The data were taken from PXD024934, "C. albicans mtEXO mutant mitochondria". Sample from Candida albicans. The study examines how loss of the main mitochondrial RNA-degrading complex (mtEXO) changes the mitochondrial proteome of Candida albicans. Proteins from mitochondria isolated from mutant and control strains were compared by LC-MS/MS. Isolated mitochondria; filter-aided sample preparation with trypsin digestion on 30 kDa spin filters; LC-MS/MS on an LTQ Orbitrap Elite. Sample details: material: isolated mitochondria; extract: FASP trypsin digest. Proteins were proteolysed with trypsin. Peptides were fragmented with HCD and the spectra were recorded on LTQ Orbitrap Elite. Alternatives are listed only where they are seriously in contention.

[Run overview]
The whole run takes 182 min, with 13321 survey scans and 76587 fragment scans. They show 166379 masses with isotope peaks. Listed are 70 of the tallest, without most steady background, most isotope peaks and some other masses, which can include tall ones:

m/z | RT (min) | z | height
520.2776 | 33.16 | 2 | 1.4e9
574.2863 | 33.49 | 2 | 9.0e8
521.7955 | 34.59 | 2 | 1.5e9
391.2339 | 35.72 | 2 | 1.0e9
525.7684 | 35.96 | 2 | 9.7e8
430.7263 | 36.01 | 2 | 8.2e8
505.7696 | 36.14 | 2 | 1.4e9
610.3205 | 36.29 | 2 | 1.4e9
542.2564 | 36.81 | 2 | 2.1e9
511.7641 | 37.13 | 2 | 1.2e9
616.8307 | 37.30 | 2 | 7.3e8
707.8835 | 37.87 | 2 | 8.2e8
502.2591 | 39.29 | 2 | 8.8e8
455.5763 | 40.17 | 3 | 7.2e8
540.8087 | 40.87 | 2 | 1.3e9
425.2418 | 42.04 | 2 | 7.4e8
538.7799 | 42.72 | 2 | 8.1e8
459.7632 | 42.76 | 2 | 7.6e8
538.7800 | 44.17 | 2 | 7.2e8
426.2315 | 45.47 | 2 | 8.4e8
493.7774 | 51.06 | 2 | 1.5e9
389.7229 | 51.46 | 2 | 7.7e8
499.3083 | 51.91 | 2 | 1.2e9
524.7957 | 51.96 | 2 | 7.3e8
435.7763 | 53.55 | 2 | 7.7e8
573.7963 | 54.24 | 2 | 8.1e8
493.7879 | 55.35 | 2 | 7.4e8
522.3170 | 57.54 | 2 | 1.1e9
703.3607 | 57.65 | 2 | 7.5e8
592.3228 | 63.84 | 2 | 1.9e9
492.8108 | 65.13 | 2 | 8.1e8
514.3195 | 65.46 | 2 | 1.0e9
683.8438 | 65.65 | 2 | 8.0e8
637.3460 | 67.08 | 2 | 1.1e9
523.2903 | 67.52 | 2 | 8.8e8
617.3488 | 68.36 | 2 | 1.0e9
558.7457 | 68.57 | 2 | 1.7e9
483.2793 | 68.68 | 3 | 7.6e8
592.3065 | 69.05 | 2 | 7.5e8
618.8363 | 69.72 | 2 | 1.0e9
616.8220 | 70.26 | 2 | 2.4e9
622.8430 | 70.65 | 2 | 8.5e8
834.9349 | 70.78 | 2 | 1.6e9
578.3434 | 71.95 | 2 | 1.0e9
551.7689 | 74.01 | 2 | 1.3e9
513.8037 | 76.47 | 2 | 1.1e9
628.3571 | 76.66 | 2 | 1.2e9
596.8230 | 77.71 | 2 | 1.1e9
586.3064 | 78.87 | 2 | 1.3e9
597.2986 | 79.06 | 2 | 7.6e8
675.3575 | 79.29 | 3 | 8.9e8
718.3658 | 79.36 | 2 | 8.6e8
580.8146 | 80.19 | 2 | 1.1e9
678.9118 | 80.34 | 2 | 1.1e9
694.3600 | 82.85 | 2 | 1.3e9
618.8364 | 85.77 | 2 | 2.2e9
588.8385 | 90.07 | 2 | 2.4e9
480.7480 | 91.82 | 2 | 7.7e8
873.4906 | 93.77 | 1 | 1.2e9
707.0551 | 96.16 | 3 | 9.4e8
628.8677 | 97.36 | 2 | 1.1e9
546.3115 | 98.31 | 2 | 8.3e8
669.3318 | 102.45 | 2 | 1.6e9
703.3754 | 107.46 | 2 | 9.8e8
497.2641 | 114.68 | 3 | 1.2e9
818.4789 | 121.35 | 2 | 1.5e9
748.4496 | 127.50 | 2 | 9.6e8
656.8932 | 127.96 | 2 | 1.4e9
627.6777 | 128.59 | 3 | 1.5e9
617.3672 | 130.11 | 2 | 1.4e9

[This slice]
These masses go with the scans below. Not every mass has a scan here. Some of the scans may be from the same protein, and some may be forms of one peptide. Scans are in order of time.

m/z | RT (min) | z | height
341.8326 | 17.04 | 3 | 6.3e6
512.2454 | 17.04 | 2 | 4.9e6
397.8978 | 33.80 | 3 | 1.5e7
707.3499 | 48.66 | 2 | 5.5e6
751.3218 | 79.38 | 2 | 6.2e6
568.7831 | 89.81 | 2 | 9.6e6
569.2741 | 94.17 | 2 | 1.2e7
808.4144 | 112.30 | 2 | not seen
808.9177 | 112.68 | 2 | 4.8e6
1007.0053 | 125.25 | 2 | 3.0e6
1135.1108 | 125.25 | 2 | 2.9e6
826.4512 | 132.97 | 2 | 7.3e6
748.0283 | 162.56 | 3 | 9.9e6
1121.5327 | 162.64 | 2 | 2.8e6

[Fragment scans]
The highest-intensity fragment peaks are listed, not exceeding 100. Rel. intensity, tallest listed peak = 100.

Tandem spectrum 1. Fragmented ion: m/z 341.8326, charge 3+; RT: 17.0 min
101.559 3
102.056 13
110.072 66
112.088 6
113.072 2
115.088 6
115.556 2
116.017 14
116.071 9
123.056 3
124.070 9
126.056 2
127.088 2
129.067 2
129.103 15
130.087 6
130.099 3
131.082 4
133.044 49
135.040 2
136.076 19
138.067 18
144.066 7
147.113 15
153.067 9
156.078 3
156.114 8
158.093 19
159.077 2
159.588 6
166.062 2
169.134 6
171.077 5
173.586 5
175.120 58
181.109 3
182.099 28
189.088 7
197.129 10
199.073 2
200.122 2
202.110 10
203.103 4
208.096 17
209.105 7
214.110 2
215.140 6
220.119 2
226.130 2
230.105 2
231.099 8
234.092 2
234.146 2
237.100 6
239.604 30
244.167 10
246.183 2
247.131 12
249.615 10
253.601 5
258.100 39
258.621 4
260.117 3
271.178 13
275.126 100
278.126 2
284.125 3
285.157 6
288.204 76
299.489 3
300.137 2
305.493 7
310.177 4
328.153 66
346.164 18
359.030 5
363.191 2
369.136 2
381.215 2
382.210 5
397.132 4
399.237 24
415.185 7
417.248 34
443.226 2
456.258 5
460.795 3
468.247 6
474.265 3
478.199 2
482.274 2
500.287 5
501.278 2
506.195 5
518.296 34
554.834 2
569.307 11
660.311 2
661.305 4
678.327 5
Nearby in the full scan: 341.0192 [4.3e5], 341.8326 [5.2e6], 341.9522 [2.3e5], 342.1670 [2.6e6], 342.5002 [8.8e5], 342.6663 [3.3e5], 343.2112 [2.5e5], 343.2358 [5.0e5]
Top candidate: HHAC[Carbamidomethyl]TEIR
Estimated confidence: high
Could also be: -
Source protein: Mitochondrial inner membrane protease ATP23 (ATP23, Q59Z51)
Interpreted peaks:
102.06 → imm. E
110.07 → imm. H
112.09 → imm. R-17
133.04 → imm. C(cam)
138.07 → b2^2+
158.09 → y1-17
173.59 → b3^2+
175.12 → y1
181.11 → int(HA-28)
200.12 → y3-18^2+
203.10 → int(TE-28)
209.11 → int(HA)
231.10 → int(TE)
247.13 → a2
253.60 → b4^2+
271.18 → y2-17
275.13 → b2
288.20 → y2
328.15 → b3-18
346.16 → b3
369.14 → int(HAC[Carbamidomethyl])
399.24 → y3-18
417.25 → y3
478.20 → a4
500.29 → y4-18
506.20 → b4
518.30 → y4
660.31 → y5-18
661.31 → y5-17
678.33 → y5

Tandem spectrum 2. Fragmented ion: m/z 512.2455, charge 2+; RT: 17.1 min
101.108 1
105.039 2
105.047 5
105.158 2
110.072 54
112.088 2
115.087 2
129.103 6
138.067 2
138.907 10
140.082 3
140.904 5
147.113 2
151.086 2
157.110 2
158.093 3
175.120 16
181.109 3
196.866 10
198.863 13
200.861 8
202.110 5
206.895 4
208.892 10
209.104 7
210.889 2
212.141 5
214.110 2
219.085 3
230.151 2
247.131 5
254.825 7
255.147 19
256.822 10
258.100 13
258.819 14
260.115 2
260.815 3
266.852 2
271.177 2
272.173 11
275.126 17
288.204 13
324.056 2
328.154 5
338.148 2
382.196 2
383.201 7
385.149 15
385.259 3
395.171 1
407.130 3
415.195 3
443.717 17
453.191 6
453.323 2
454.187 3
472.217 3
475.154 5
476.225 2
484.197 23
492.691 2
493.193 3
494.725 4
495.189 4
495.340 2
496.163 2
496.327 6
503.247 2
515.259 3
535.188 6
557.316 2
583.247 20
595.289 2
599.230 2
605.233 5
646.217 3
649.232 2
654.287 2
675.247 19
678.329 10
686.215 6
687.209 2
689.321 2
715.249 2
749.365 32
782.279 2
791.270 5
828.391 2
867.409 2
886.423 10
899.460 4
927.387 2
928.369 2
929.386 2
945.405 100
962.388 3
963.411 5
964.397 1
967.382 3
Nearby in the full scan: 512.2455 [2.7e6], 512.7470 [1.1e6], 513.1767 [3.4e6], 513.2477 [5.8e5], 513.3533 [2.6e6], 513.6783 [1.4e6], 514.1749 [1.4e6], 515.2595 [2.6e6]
The same neutral mass as scan 1, at another charge and at about the same time. The peaks in common include scan 1's b2, y1, y2 and y5.
Top candidate: HHAC[Carbamidomethyl]TEIR
Estimated confidence: high
Could also be: -
Source protein: Mitochondrial inner membrane protease ATP23 (ATP23, Q59Z51)
Interpreted peaks:
110.07 → imm. H
112.09 → imm. R-17
157.11 → y1-18
158.09 → y1-17
175.12 → y1
247.13 → a2
271.18 → y2-17
275.13 → b2
288.20 → y2
328.15 → b3-18
443.72 → y7^2+
678.33 → y5
749.37 → y6
886.42 → y7

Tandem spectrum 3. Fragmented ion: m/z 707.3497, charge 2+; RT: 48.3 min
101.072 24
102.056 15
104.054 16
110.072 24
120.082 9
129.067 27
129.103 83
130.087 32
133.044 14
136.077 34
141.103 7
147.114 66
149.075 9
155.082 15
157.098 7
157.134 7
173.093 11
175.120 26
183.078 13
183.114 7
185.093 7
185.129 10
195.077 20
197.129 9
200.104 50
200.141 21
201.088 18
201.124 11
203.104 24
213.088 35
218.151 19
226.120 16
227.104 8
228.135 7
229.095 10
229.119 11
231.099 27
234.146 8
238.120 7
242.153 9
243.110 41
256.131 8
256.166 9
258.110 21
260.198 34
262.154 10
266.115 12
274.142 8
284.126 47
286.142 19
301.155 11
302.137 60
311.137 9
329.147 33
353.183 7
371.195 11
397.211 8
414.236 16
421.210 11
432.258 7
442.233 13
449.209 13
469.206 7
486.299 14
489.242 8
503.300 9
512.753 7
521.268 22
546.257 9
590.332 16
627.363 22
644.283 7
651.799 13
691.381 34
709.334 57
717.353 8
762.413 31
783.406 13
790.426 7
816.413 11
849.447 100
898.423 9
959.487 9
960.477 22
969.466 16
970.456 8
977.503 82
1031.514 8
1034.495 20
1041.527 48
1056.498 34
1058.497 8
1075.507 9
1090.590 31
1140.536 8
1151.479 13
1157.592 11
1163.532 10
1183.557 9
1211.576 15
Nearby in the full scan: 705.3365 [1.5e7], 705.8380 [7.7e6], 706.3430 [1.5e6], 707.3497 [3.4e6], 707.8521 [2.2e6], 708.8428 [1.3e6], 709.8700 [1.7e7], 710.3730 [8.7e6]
Top candidate: [Acetyl]-STAAPQENSPELK
Estimated confidence: high
Could also be: -
Source protein: Mitochondrial inner membrane protease ATP23 (ATP23, Q59Z51)
Interpreted peaks:
101.07 → imm. Q
102.06 → a1
129.10 → y1-18
130.09 → y1-17
147.11 → y1
203.10 → a2
213.09 → b2-18
231.10 → b2
260.20 → y2
274.14 → a3
284.13 → b3-18
302.14 → b3
469.21 → int(PQEN)
486.30 → y4
512.75 → y9-17^2+
521.27 → y9^2+
816.41 → y7
1041.53 → y9

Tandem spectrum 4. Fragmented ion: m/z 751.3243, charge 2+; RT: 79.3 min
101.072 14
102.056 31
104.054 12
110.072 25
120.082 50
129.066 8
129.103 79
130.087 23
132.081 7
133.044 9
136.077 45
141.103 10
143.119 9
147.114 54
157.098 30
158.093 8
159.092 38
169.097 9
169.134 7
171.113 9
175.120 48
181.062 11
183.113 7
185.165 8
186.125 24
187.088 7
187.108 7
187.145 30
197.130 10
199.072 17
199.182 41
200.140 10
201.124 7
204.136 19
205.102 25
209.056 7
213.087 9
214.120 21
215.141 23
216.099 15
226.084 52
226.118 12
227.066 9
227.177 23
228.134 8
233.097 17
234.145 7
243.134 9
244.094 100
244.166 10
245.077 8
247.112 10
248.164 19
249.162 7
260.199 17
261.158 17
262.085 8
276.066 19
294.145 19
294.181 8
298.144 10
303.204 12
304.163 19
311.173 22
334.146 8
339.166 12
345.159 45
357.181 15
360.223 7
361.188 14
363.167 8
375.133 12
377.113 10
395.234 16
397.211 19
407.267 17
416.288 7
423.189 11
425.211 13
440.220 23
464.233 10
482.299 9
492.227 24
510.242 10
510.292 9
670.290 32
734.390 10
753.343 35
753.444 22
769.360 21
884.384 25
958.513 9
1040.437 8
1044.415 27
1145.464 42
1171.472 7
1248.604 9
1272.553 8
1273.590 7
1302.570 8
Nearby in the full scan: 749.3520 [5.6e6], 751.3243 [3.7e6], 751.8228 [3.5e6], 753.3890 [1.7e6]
Top candidate: ENITC[Carbamidomethyl]DVC[Carbamidomethyl]DFTK
Estimated confidence: high
Could also be: -
Source protein: Mitochondrial inner membrane protease ATP23 (ATP23, Q59Z51)
Interpreted peaks:
102.06 → a1
120.08 → imm. F
129.10 → y1-18
130.09 → y1-17
133.04 → imm. C(cam)
147.11 → y1
216.10 → a2
226.08 → b2-18
227.07 → b2-17
244.09 → b2
248.16 → y2
339.17 → b3-18
357.18 → b3
375.13 → int(C[Carbamidomethyl]DV)
377.11 → int(TC[Carbamidomethyl]D)
395.23 → y3
440.22 → b4-18
670.29 → y5
769.36 → y6
884.38 → y7
1044.42 → y8
1145.46 → y9

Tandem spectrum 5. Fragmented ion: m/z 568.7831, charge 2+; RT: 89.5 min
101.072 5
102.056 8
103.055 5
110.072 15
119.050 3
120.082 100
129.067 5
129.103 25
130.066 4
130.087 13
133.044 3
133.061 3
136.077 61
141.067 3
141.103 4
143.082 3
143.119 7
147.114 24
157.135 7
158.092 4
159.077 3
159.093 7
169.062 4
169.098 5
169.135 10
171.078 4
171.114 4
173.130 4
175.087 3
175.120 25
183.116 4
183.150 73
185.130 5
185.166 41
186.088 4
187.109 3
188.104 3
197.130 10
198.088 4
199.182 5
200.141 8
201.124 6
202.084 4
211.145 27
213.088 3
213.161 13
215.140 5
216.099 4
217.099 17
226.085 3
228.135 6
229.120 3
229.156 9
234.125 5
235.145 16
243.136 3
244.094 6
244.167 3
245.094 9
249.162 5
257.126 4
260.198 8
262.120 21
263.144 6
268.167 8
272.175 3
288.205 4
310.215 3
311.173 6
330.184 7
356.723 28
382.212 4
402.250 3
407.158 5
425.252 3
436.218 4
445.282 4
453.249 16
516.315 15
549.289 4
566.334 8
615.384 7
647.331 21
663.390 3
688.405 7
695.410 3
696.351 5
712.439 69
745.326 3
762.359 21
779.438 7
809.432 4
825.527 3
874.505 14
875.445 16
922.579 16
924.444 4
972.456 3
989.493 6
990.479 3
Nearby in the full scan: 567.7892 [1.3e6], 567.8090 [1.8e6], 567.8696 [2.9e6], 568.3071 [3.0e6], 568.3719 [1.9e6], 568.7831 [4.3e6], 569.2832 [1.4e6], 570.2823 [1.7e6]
Top candidate: FNLDMNNLR
Estimated confidence: high
Could also be: -
Source protein: Mitochondrial inner membrane protease ATP23 (ATP23, Q59Z51)
Interpreted peaks:
120.08 → imm. F
158.09 → y1-17
175.12 → y1
234.13 → a2
245.09 → b2-17
262.12 → b2
288.21 → y2
402.25 → y3
647.33 → y5
745.33 → y6-17
762.36 → y6
875.45 → y7
972.46 → y8-17
989.49 → y8

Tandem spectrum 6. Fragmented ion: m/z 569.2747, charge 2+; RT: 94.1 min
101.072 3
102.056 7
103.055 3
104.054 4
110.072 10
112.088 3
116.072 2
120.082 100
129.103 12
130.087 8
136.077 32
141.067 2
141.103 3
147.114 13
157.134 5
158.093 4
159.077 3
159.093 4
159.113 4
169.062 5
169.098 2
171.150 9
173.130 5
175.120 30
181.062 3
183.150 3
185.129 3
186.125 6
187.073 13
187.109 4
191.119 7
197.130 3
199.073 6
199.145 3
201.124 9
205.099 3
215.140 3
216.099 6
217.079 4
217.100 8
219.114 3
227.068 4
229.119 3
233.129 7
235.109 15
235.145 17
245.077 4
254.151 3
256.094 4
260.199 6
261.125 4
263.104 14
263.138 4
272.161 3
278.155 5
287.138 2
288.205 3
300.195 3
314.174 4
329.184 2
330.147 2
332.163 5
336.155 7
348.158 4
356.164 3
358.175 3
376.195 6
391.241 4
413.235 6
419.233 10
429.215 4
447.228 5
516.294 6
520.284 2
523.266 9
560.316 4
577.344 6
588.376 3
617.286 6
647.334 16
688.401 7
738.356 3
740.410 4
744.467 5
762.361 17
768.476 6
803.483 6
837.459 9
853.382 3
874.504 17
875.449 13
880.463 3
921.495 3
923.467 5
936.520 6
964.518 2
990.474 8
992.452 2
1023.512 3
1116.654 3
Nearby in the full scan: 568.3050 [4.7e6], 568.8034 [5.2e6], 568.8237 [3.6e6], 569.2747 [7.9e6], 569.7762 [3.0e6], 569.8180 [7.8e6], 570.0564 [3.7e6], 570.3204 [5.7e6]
Top candidate: FDLDMNNLR
Estimated confidence: high
Could also be: -
Source protein: Mitochondrial inner membrane protease ATP23 (ATP23, Q59Z51) (or a close relative)
Interpreted peaks:
104.05 → imm. M
112.09 → imm. R-17
120.08 → imm. F
158.09 → y1-17
175.12 → y1
235.11 → a2
263.10 → b2
288.21 → y2
358.18 → b3-18
516.29 → y4
647.33 → y5
762.36 → y6
875.45 → y7
990.47 → y8
Probable second peptide in the scan: EGLPYSVIMK/2 at m/z 568.81, with y1 147.11, b2 187.07, y2 278.16, y3 391.24, y5 577.34, y6 740.41, y7 837.46

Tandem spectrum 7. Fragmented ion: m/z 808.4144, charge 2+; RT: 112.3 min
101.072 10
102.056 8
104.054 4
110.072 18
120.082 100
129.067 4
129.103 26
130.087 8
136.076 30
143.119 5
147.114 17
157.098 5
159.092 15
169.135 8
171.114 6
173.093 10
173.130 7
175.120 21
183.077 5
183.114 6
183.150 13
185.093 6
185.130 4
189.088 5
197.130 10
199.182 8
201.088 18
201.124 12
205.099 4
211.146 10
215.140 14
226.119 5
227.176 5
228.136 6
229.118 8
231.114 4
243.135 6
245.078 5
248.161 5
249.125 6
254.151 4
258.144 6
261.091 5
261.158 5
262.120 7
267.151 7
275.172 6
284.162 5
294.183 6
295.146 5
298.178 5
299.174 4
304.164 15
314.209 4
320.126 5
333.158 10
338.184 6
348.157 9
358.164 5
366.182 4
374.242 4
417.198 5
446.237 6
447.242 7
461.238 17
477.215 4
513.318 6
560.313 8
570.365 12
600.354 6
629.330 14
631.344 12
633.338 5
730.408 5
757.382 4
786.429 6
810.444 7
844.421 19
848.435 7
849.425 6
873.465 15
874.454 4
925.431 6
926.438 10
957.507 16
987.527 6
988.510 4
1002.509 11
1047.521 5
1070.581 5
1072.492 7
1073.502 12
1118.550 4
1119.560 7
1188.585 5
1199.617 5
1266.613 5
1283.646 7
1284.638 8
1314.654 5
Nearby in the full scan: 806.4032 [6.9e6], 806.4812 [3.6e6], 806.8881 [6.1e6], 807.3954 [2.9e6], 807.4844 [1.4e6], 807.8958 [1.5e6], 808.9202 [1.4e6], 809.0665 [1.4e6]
Top candidate: TSLDEILSQPIDER
Estimated confidence: fairly high
Could also be: -
Source protein: alanine--glyoxylate transaminase (FOB64_002844, A0A8H6F3A5)
Interpreted peaks:
101.07 → imm. Q
102.06 → imm. E
175.12 → y1
189.09 → b2
284.16 → b3-18
304.16 → y2
417.20 → b4
629.33 → y5
757.38 → y6
844.42 → y7
957.51 → y8
1070.58 → y9
1199.62 → y10
1314.65 → y11

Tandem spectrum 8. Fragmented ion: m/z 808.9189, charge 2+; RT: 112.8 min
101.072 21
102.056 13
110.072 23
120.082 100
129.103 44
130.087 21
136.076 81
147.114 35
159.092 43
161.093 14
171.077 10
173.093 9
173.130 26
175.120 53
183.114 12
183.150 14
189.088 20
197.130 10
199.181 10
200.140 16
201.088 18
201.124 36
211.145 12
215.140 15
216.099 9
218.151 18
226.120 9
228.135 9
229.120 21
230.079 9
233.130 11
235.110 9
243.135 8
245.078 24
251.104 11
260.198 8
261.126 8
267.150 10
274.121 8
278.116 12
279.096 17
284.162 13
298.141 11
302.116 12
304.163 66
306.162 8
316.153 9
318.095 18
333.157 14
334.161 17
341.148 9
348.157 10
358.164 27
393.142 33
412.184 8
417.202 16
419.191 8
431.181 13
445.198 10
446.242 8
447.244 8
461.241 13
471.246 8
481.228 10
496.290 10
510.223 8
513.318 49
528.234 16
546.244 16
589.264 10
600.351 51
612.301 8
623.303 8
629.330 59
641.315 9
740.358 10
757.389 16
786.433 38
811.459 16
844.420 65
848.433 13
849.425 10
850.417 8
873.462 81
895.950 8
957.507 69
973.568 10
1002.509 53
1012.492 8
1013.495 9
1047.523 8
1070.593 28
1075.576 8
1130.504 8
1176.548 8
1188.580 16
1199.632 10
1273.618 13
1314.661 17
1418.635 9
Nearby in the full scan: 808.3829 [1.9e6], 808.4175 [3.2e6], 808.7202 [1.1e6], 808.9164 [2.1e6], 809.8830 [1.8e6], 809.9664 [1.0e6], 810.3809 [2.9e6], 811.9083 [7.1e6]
Top candidate: TSLDEILSQPIDER as its M+1 isotope
Estimated confidence: high
Could also be: -
Source protein: alanine--glyoxylate transaminase (FOB64_002844, A0A8H6F3A5)
Interpreted peaks:
101.07 → imm. Q
102.06 → imm. E
161.09 → a2
171.08 → b2-18
175.12 → y1
189.09 → b2
284.16 → b3-18
298.14 → int(SLD-18)
304.16 → y2
316.15 → int(SLD)
358.16 → int(LDE)
417.20 → b4
419.19 → y3
445.20 → int(SLDE)
471.25 → int(LDEI)
528.23 → b5-18
546.24 → b5
612.30 → y5-17
629.33 → y5
641.32 → b6-18
740.36 → y6-17
757.39 → y6
844.42 → y7
957.51 → y8
1070.59 → y9
1199.63 → y10
1314.66 → y11

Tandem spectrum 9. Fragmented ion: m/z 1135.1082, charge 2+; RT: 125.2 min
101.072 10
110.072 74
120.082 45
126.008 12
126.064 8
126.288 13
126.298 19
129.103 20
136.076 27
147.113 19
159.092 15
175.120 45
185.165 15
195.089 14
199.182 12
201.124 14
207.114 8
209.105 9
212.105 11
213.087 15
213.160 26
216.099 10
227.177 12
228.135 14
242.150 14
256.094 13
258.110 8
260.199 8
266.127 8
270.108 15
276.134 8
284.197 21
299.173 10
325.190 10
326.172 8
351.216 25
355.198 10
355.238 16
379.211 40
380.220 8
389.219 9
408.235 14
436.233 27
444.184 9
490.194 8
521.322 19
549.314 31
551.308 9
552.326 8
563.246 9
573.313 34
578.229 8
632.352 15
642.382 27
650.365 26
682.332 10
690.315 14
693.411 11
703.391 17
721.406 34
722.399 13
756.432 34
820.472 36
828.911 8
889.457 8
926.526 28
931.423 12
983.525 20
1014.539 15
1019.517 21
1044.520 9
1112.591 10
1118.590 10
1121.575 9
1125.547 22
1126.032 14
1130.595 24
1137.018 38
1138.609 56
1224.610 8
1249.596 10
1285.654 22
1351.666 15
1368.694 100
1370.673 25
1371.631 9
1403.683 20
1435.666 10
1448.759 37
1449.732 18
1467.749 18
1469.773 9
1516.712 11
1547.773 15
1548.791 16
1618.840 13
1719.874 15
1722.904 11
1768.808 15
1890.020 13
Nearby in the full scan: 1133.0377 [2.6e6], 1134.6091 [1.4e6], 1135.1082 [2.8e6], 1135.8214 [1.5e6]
Top candidate: VAAHGLTAVYFPDGINGPDLLK as its M+1 isotope
Estimated confidence: high
Could also be: -
Source protein: alanine--glyoxylate transaminase (FOB64_002844, A0A8H6F3A5)
Interpreted peaks:
110.07 → imm. H
120.08 → imm. F
129.10 → y1-18
136.08 → imm. Y
147.11 → y1
242.15 → b3
260.20 → y2
266.13 → int(AHG)
270.11 → int(PDG)
326.17 → int(PDL)
351.22 → a4
379.21 → b4
408.24 → a5
436.23 → b5
521.32 → a6
549.31 → b6
632.35 → b7-18
642.38 → y6
650.37 → b7
693.41 → a8
703.39 → b8-18
721.41 → b8
756.43 → y7
820.47 → b9
926.53 → y9
983.53 → b10
1112.59 → b11-18
1121.58 → y11-17
1130.60 → b11
1138.61 → y11
1285.65 → y12
1448.76 → y13
1618.84 → y15
1719.87 → y16
1890.02 → y18

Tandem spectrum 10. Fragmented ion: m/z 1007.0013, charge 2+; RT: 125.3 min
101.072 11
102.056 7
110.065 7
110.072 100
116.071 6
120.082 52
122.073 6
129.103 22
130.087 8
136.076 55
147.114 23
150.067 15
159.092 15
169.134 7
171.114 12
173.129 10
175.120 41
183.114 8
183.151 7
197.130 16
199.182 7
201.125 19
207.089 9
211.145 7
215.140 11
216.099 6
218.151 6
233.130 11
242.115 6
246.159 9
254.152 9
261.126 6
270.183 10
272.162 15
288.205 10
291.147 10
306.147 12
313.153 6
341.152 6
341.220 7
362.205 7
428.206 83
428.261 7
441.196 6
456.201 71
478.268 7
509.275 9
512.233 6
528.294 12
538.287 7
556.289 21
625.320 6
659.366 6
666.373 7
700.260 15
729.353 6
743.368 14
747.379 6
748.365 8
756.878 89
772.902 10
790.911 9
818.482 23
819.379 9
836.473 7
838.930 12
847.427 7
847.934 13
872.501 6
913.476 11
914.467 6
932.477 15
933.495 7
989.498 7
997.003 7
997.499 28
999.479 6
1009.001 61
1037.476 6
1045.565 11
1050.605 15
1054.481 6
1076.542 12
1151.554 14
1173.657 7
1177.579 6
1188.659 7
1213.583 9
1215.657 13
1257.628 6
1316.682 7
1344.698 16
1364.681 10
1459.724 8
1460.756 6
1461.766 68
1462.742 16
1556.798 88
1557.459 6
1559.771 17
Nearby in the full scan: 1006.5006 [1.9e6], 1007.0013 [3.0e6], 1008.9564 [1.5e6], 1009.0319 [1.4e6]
Top candidate: GGGFHPDEGILLC[Carbamidomethyl]ANWIR as its M+1 isotope
Estimated confidence: high
Could also be: -
Source protein: Mitochondrial inner membrane protease ATP23 (ATP23, Q59Z51)
Interpreted peaks:
102.06 → imm. E
110.07 → imm. H
120.08 → imm. F
159.09 → imm. W
175.12 → y1
288.21 → y2
428.21 → a5
456.20 → b5
512.23 → int(PDEGI)
625.32 → int(PDEGIL)
659.37 → y5
819.38 → y6
838.93 → y14-17^2+
847.43 → y14^2+
847.93 → y14^2+ M+1
932.48 → y7
997.50 → prec-18^2+
1045.57 → y8
1215.66 → y10
1344.70 → y11
1459.72 → y12
1556.80 → y13

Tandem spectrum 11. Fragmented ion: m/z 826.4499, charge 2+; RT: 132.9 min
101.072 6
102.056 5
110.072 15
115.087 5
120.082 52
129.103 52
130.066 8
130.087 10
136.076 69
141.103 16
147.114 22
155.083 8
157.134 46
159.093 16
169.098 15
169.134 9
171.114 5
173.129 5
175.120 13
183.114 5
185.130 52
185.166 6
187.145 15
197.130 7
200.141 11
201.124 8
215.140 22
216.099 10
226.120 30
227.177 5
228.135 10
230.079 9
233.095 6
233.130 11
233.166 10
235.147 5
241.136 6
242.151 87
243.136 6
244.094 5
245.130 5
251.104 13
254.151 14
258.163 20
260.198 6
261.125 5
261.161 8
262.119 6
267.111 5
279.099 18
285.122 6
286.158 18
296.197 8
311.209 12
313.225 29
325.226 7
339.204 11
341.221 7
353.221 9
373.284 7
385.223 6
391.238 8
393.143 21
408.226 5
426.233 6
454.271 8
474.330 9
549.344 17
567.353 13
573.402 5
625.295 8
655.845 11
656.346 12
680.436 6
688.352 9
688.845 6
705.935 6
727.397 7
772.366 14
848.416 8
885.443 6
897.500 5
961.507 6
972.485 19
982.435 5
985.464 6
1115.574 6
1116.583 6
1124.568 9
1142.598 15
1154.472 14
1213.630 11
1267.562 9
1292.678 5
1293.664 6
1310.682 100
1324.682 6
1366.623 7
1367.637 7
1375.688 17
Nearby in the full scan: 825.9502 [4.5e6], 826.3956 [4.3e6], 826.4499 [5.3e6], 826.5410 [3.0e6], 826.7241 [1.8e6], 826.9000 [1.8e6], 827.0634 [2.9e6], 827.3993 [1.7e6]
Top candidate: AIGVPAGLSIFYASER as its M+1 isotope
Estimated confidence: high
Could also be: -
Source protein: alanine--glyoxylate transaminase (FOB64_002844, A0A8H6F3A5)
Interpreted peaks:
102.06 → imm. E
120.08 → imm. F
136.08 → imm. Y
157.13 → a2
175.12 → y1
185.13 → b2
226.12 → int(PAG)
242.15 → b3
254.15 → int(GVP)
313.23 → a4
339.20 → int(PAGL)
341.22 → b4
625.30 → y5
655.85 → y12^2+
656.35 → y12^2+ M+1
772.37 → y6
972.49 → y8
1142.60 → y10
1213.63 → y11
1292.68 → y12-18
1293.66 → y12-17
1310.68 → y12

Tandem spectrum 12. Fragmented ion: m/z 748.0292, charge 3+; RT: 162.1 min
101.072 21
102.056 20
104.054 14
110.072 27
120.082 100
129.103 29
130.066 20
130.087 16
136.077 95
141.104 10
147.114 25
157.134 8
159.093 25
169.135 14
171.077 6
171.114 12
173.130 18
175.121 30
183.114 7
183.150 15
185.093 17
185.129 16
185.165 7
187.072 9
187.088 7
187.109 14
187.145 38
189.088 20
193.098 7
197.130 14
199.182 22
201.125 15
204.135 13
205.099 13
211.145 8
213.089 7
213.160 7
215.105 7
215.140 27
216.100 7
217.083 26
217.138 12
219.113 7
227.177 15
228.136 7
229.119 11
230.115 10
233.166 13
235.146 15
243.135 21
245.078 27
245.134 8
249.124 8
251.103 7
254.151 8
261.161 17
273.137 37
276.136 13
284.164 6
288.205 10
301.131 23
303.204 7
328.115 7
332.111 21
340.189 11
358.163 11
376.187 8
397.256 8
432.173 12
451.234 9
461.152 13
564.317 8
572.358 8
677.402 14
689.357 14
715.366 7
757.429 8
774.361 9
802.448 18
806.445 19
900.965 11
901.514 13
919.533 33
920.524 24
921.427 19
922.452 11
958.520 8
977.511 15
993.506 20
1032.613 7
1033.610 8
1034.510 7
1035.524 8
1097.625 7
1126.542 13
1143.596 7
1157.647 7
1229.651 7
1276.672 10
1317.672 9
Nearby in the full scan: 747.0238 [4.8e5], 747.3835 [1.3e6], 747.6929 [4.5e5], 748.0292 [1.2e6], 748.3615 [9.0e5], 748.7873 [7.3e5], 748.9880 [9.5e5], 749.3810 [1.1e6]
Top candidate: NWMLEYSPSVLFMMDHIK as its M+1 isotope
Estimated confidence: fairly high
Could also be: -
Source protein: Mitochondrial inner membrane protease ATP23 (ATP23, Q59Z51)
Interpreted peaks:
102.06 → imm. E
104.05 → imm. M
110.07 → imm. H
120.08 → imm. F
129.10 → y1-18
130.09 → y1-17
136.08 → imm. Y
147.11 → y1
159.09 → imm. W
273.14 → a2
301.13 → b2
397.26 → y3
432.17 → b3
774.36 → y6
921.43 → y7
1034.51 → y8
1317.67 → y11

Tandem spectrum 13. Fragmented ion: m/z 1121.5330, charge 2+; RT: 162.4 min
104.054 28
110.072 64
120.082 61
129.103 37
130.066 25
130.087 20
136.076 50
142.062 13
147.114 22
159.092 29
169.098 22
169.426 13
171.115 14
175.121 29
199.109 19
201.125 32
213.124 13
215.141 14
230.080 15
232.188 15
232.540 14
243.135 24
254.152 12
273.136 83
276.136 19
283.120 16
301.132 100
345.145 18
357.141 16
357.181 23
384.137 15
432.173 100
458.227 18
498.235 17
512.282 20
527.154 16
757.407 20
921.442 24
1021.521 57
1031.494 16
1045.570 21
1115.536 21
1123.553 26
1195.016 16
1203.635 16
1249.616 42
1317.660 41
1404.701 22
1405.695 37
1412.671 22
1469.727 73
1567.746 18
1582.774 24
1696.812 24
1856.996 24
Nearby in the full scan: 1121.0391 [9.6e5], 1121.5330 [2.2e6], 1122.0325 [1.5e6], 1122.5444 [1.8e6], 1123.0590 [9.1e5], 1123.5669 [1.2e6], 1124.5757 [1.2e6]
Top candidate: NWMLEYSPSVLFMMDHIK as its M+1 isotope
Estimated confidence: high
Could also be: -
Source protein: Mitochondrial inner membrane protease ATP23 (ATP23, Q59Z51)
Interpreted peaks:
104.05 → imm. M
110.07 → imm. H
120.08 → imm. F
129.10 → y1-18
130.09 → y1-17
136.08 → imm. Y
147.11 → y1
159.09 → imm. W
215.14 → int(LE-28)
243.14 → int(LE)
273.14 → a2
283.12 → b2-18
301.13 → b2
384.14 → int(MDH)
432.17 → b3
512.28 → y4
921.44 → y7
1317.66 → y11
1404.70 → y12
1405.70 → y12 M+1
1567.75 → y13
1696.81 → y14

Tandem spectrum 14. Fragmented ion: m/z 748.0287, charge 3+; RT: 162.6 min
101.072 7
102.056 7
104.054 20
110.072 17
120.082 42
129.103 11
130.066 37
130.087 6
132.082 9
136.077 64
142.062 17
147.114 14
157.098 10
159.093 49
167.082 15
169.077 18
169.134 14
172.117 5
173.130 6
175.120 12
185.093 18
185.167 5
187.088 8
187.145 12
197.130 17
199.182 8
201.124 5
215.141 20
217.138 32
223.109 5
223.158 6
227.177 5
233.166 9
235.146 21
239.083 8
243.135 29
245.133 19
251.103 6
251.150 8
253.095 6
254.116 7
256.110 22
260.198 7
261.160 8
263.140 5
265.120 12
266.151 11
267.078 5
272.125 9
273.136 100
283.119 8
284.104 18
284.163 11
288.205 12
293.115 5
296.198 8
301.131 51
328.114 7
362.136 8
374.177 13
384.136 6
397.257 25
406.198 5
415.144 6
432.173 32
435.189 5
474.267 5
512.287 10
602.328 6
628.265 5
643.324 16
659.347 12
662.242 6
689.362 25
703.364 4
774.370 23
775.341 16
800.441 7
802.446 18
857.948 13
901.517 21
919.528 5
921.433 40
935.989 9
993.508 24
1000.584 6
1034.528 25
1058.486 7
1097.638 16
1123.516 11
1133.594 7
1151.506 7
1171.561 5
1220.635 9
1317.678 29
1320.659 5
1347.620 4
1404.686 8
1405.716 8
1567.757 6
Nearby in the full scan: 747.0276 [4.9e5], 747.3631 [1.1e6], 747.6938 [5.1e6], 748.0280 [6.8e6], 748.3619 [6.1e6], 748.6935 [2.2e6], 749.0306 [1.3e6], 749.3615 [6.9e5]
Top candidate: NWMLEYSPSVLFMMDHIK as its M+1 isotope
Estimated confidence: high
Could also be: -
Source protein: Mitochondrial inner membrane protease ATP23 (ATP23, Q59Z51)
Interpreted peaks:
102.06 → imm. E
104.05 → imm. M
110.07 → imm. H
120.08 → imm. F
129.10 → y1-18
130.09 → y1-17
136.08 → imm. Y
147.11 → y1
157.10 → int(SP-28)
159.09 → imm. W
167.08 → int(SP-18)
185.09 → int(SP)
215.14 → int(LE-28)
217.14 → int(ML-28)
223.11 → int(YS-28)
223.16 → int(HI-28)
233.17 → int(LF-28)
243.14 → int(LE)
245.13 → int(ML)
251.10 → int(YS)
251.15 → int(HI)
253.10 → int(DH)
254.12 → int(SPS-18)
260.20 → y2
261.16 → int(LF)
265.12 → int(EY-28)
266.15 → int(PSV-18)
272.13 → int(SPS)
273.14 → a2
283.12 → b2-18
284.10 → b2-17
284.16 → int(PSV)
293.12 → int(EY)
301.13 → b2
374.18 → int(MLE)
384.14 → int(MDH)
397.26 → y3
406.20 → int(LEY)
415.14 → b3-17
432.17 → b3
435.19 → int(YSPS)
512.29 → y4
643.32 → y5
659.35 → y11^2+
774.37 → y6
921.43 → y7
1034.53 → y8
1133.59 → y9
1220.64 → y10
1317.68 → y11
1320.66 → b11
1404.69 → y12
1567.76 → y13

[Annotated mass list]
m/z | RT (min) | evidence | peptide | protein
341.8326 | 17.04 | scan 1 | HHAC[Carbamidomethyl]TEIR | ATP23
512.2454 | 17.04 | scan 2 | HHAC[Carbamidomethyl]TEIR | ATP23
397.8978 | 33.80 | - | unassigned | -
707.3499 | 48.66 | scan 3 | [Acetyl]-STAAPQENSPELK | ATP23
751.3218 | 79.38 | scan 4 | ENITC[Carbamidomethyl]DVC[Carbamidomethyl]DFTK | ATP23
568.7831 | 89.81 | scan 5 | FNLDMNNLR | ATP23
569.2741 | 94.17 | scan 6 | FDLDMNNLR | ATP23 (or a close relative)
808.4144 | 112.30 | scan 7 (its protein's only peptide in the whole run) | TSLDEILSQPIDER | alanine--glyoxylate transaminase (A0A8H6F3A5) (rests on one peptide)
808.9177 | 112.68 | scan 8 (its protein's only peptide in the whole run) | TSLDEILSQPIDER as its M+1 isotope | alanine--glyoxylate transaminase (A0A8H6F3A5) (rests on one peptide)
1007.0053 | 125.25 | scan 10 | GGGFHPDEGILLC[Carbamidomethyl]ANWIR as its M+1 isotope | ATP23
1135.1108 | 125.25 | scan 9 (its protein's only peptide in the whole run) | VAAHGLTAVYFPDGINGPDLLK as its M+1 isotope | alanine--glyoxylate transaminase (A0A8H6F3A5) (rests on one peptide)
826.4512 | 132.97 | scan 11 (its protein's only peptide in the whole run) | AIGVPAGLSIFYASER as its M+1 isotope | alanine--glyoxylate transaminase (A0A8H6F3A5) (rests on one peptide)
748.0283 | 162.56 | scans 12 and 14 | NWMLEYSPSVLFMMDHIK as its M+1 isotope | ATP23
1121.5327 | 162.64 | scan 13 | NWMLEYSPSVLFMMDHIK as its M+1 isotope | ATP23

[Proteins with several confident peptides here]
- Scans 1, 2, 3, 4, 5, 6, 10, 12, 13 and 14: 7 peptides of Mitochondrial inner membrane protease ATP23 (ATP23, Q59Z51). These scans cover residues 2-14, 68-85, 98-127 and 149-165 of its 238 residues. 1 of the peptides could also come from a close relative.
- Scans 7, 8, 9 and 11: 3 peptides of alanine--glyoxylate transaminase (FOB64_002844, A0A8H6F3A5). These scans cover residues 221-236, 285-298 and 327-348 of its 399 residues.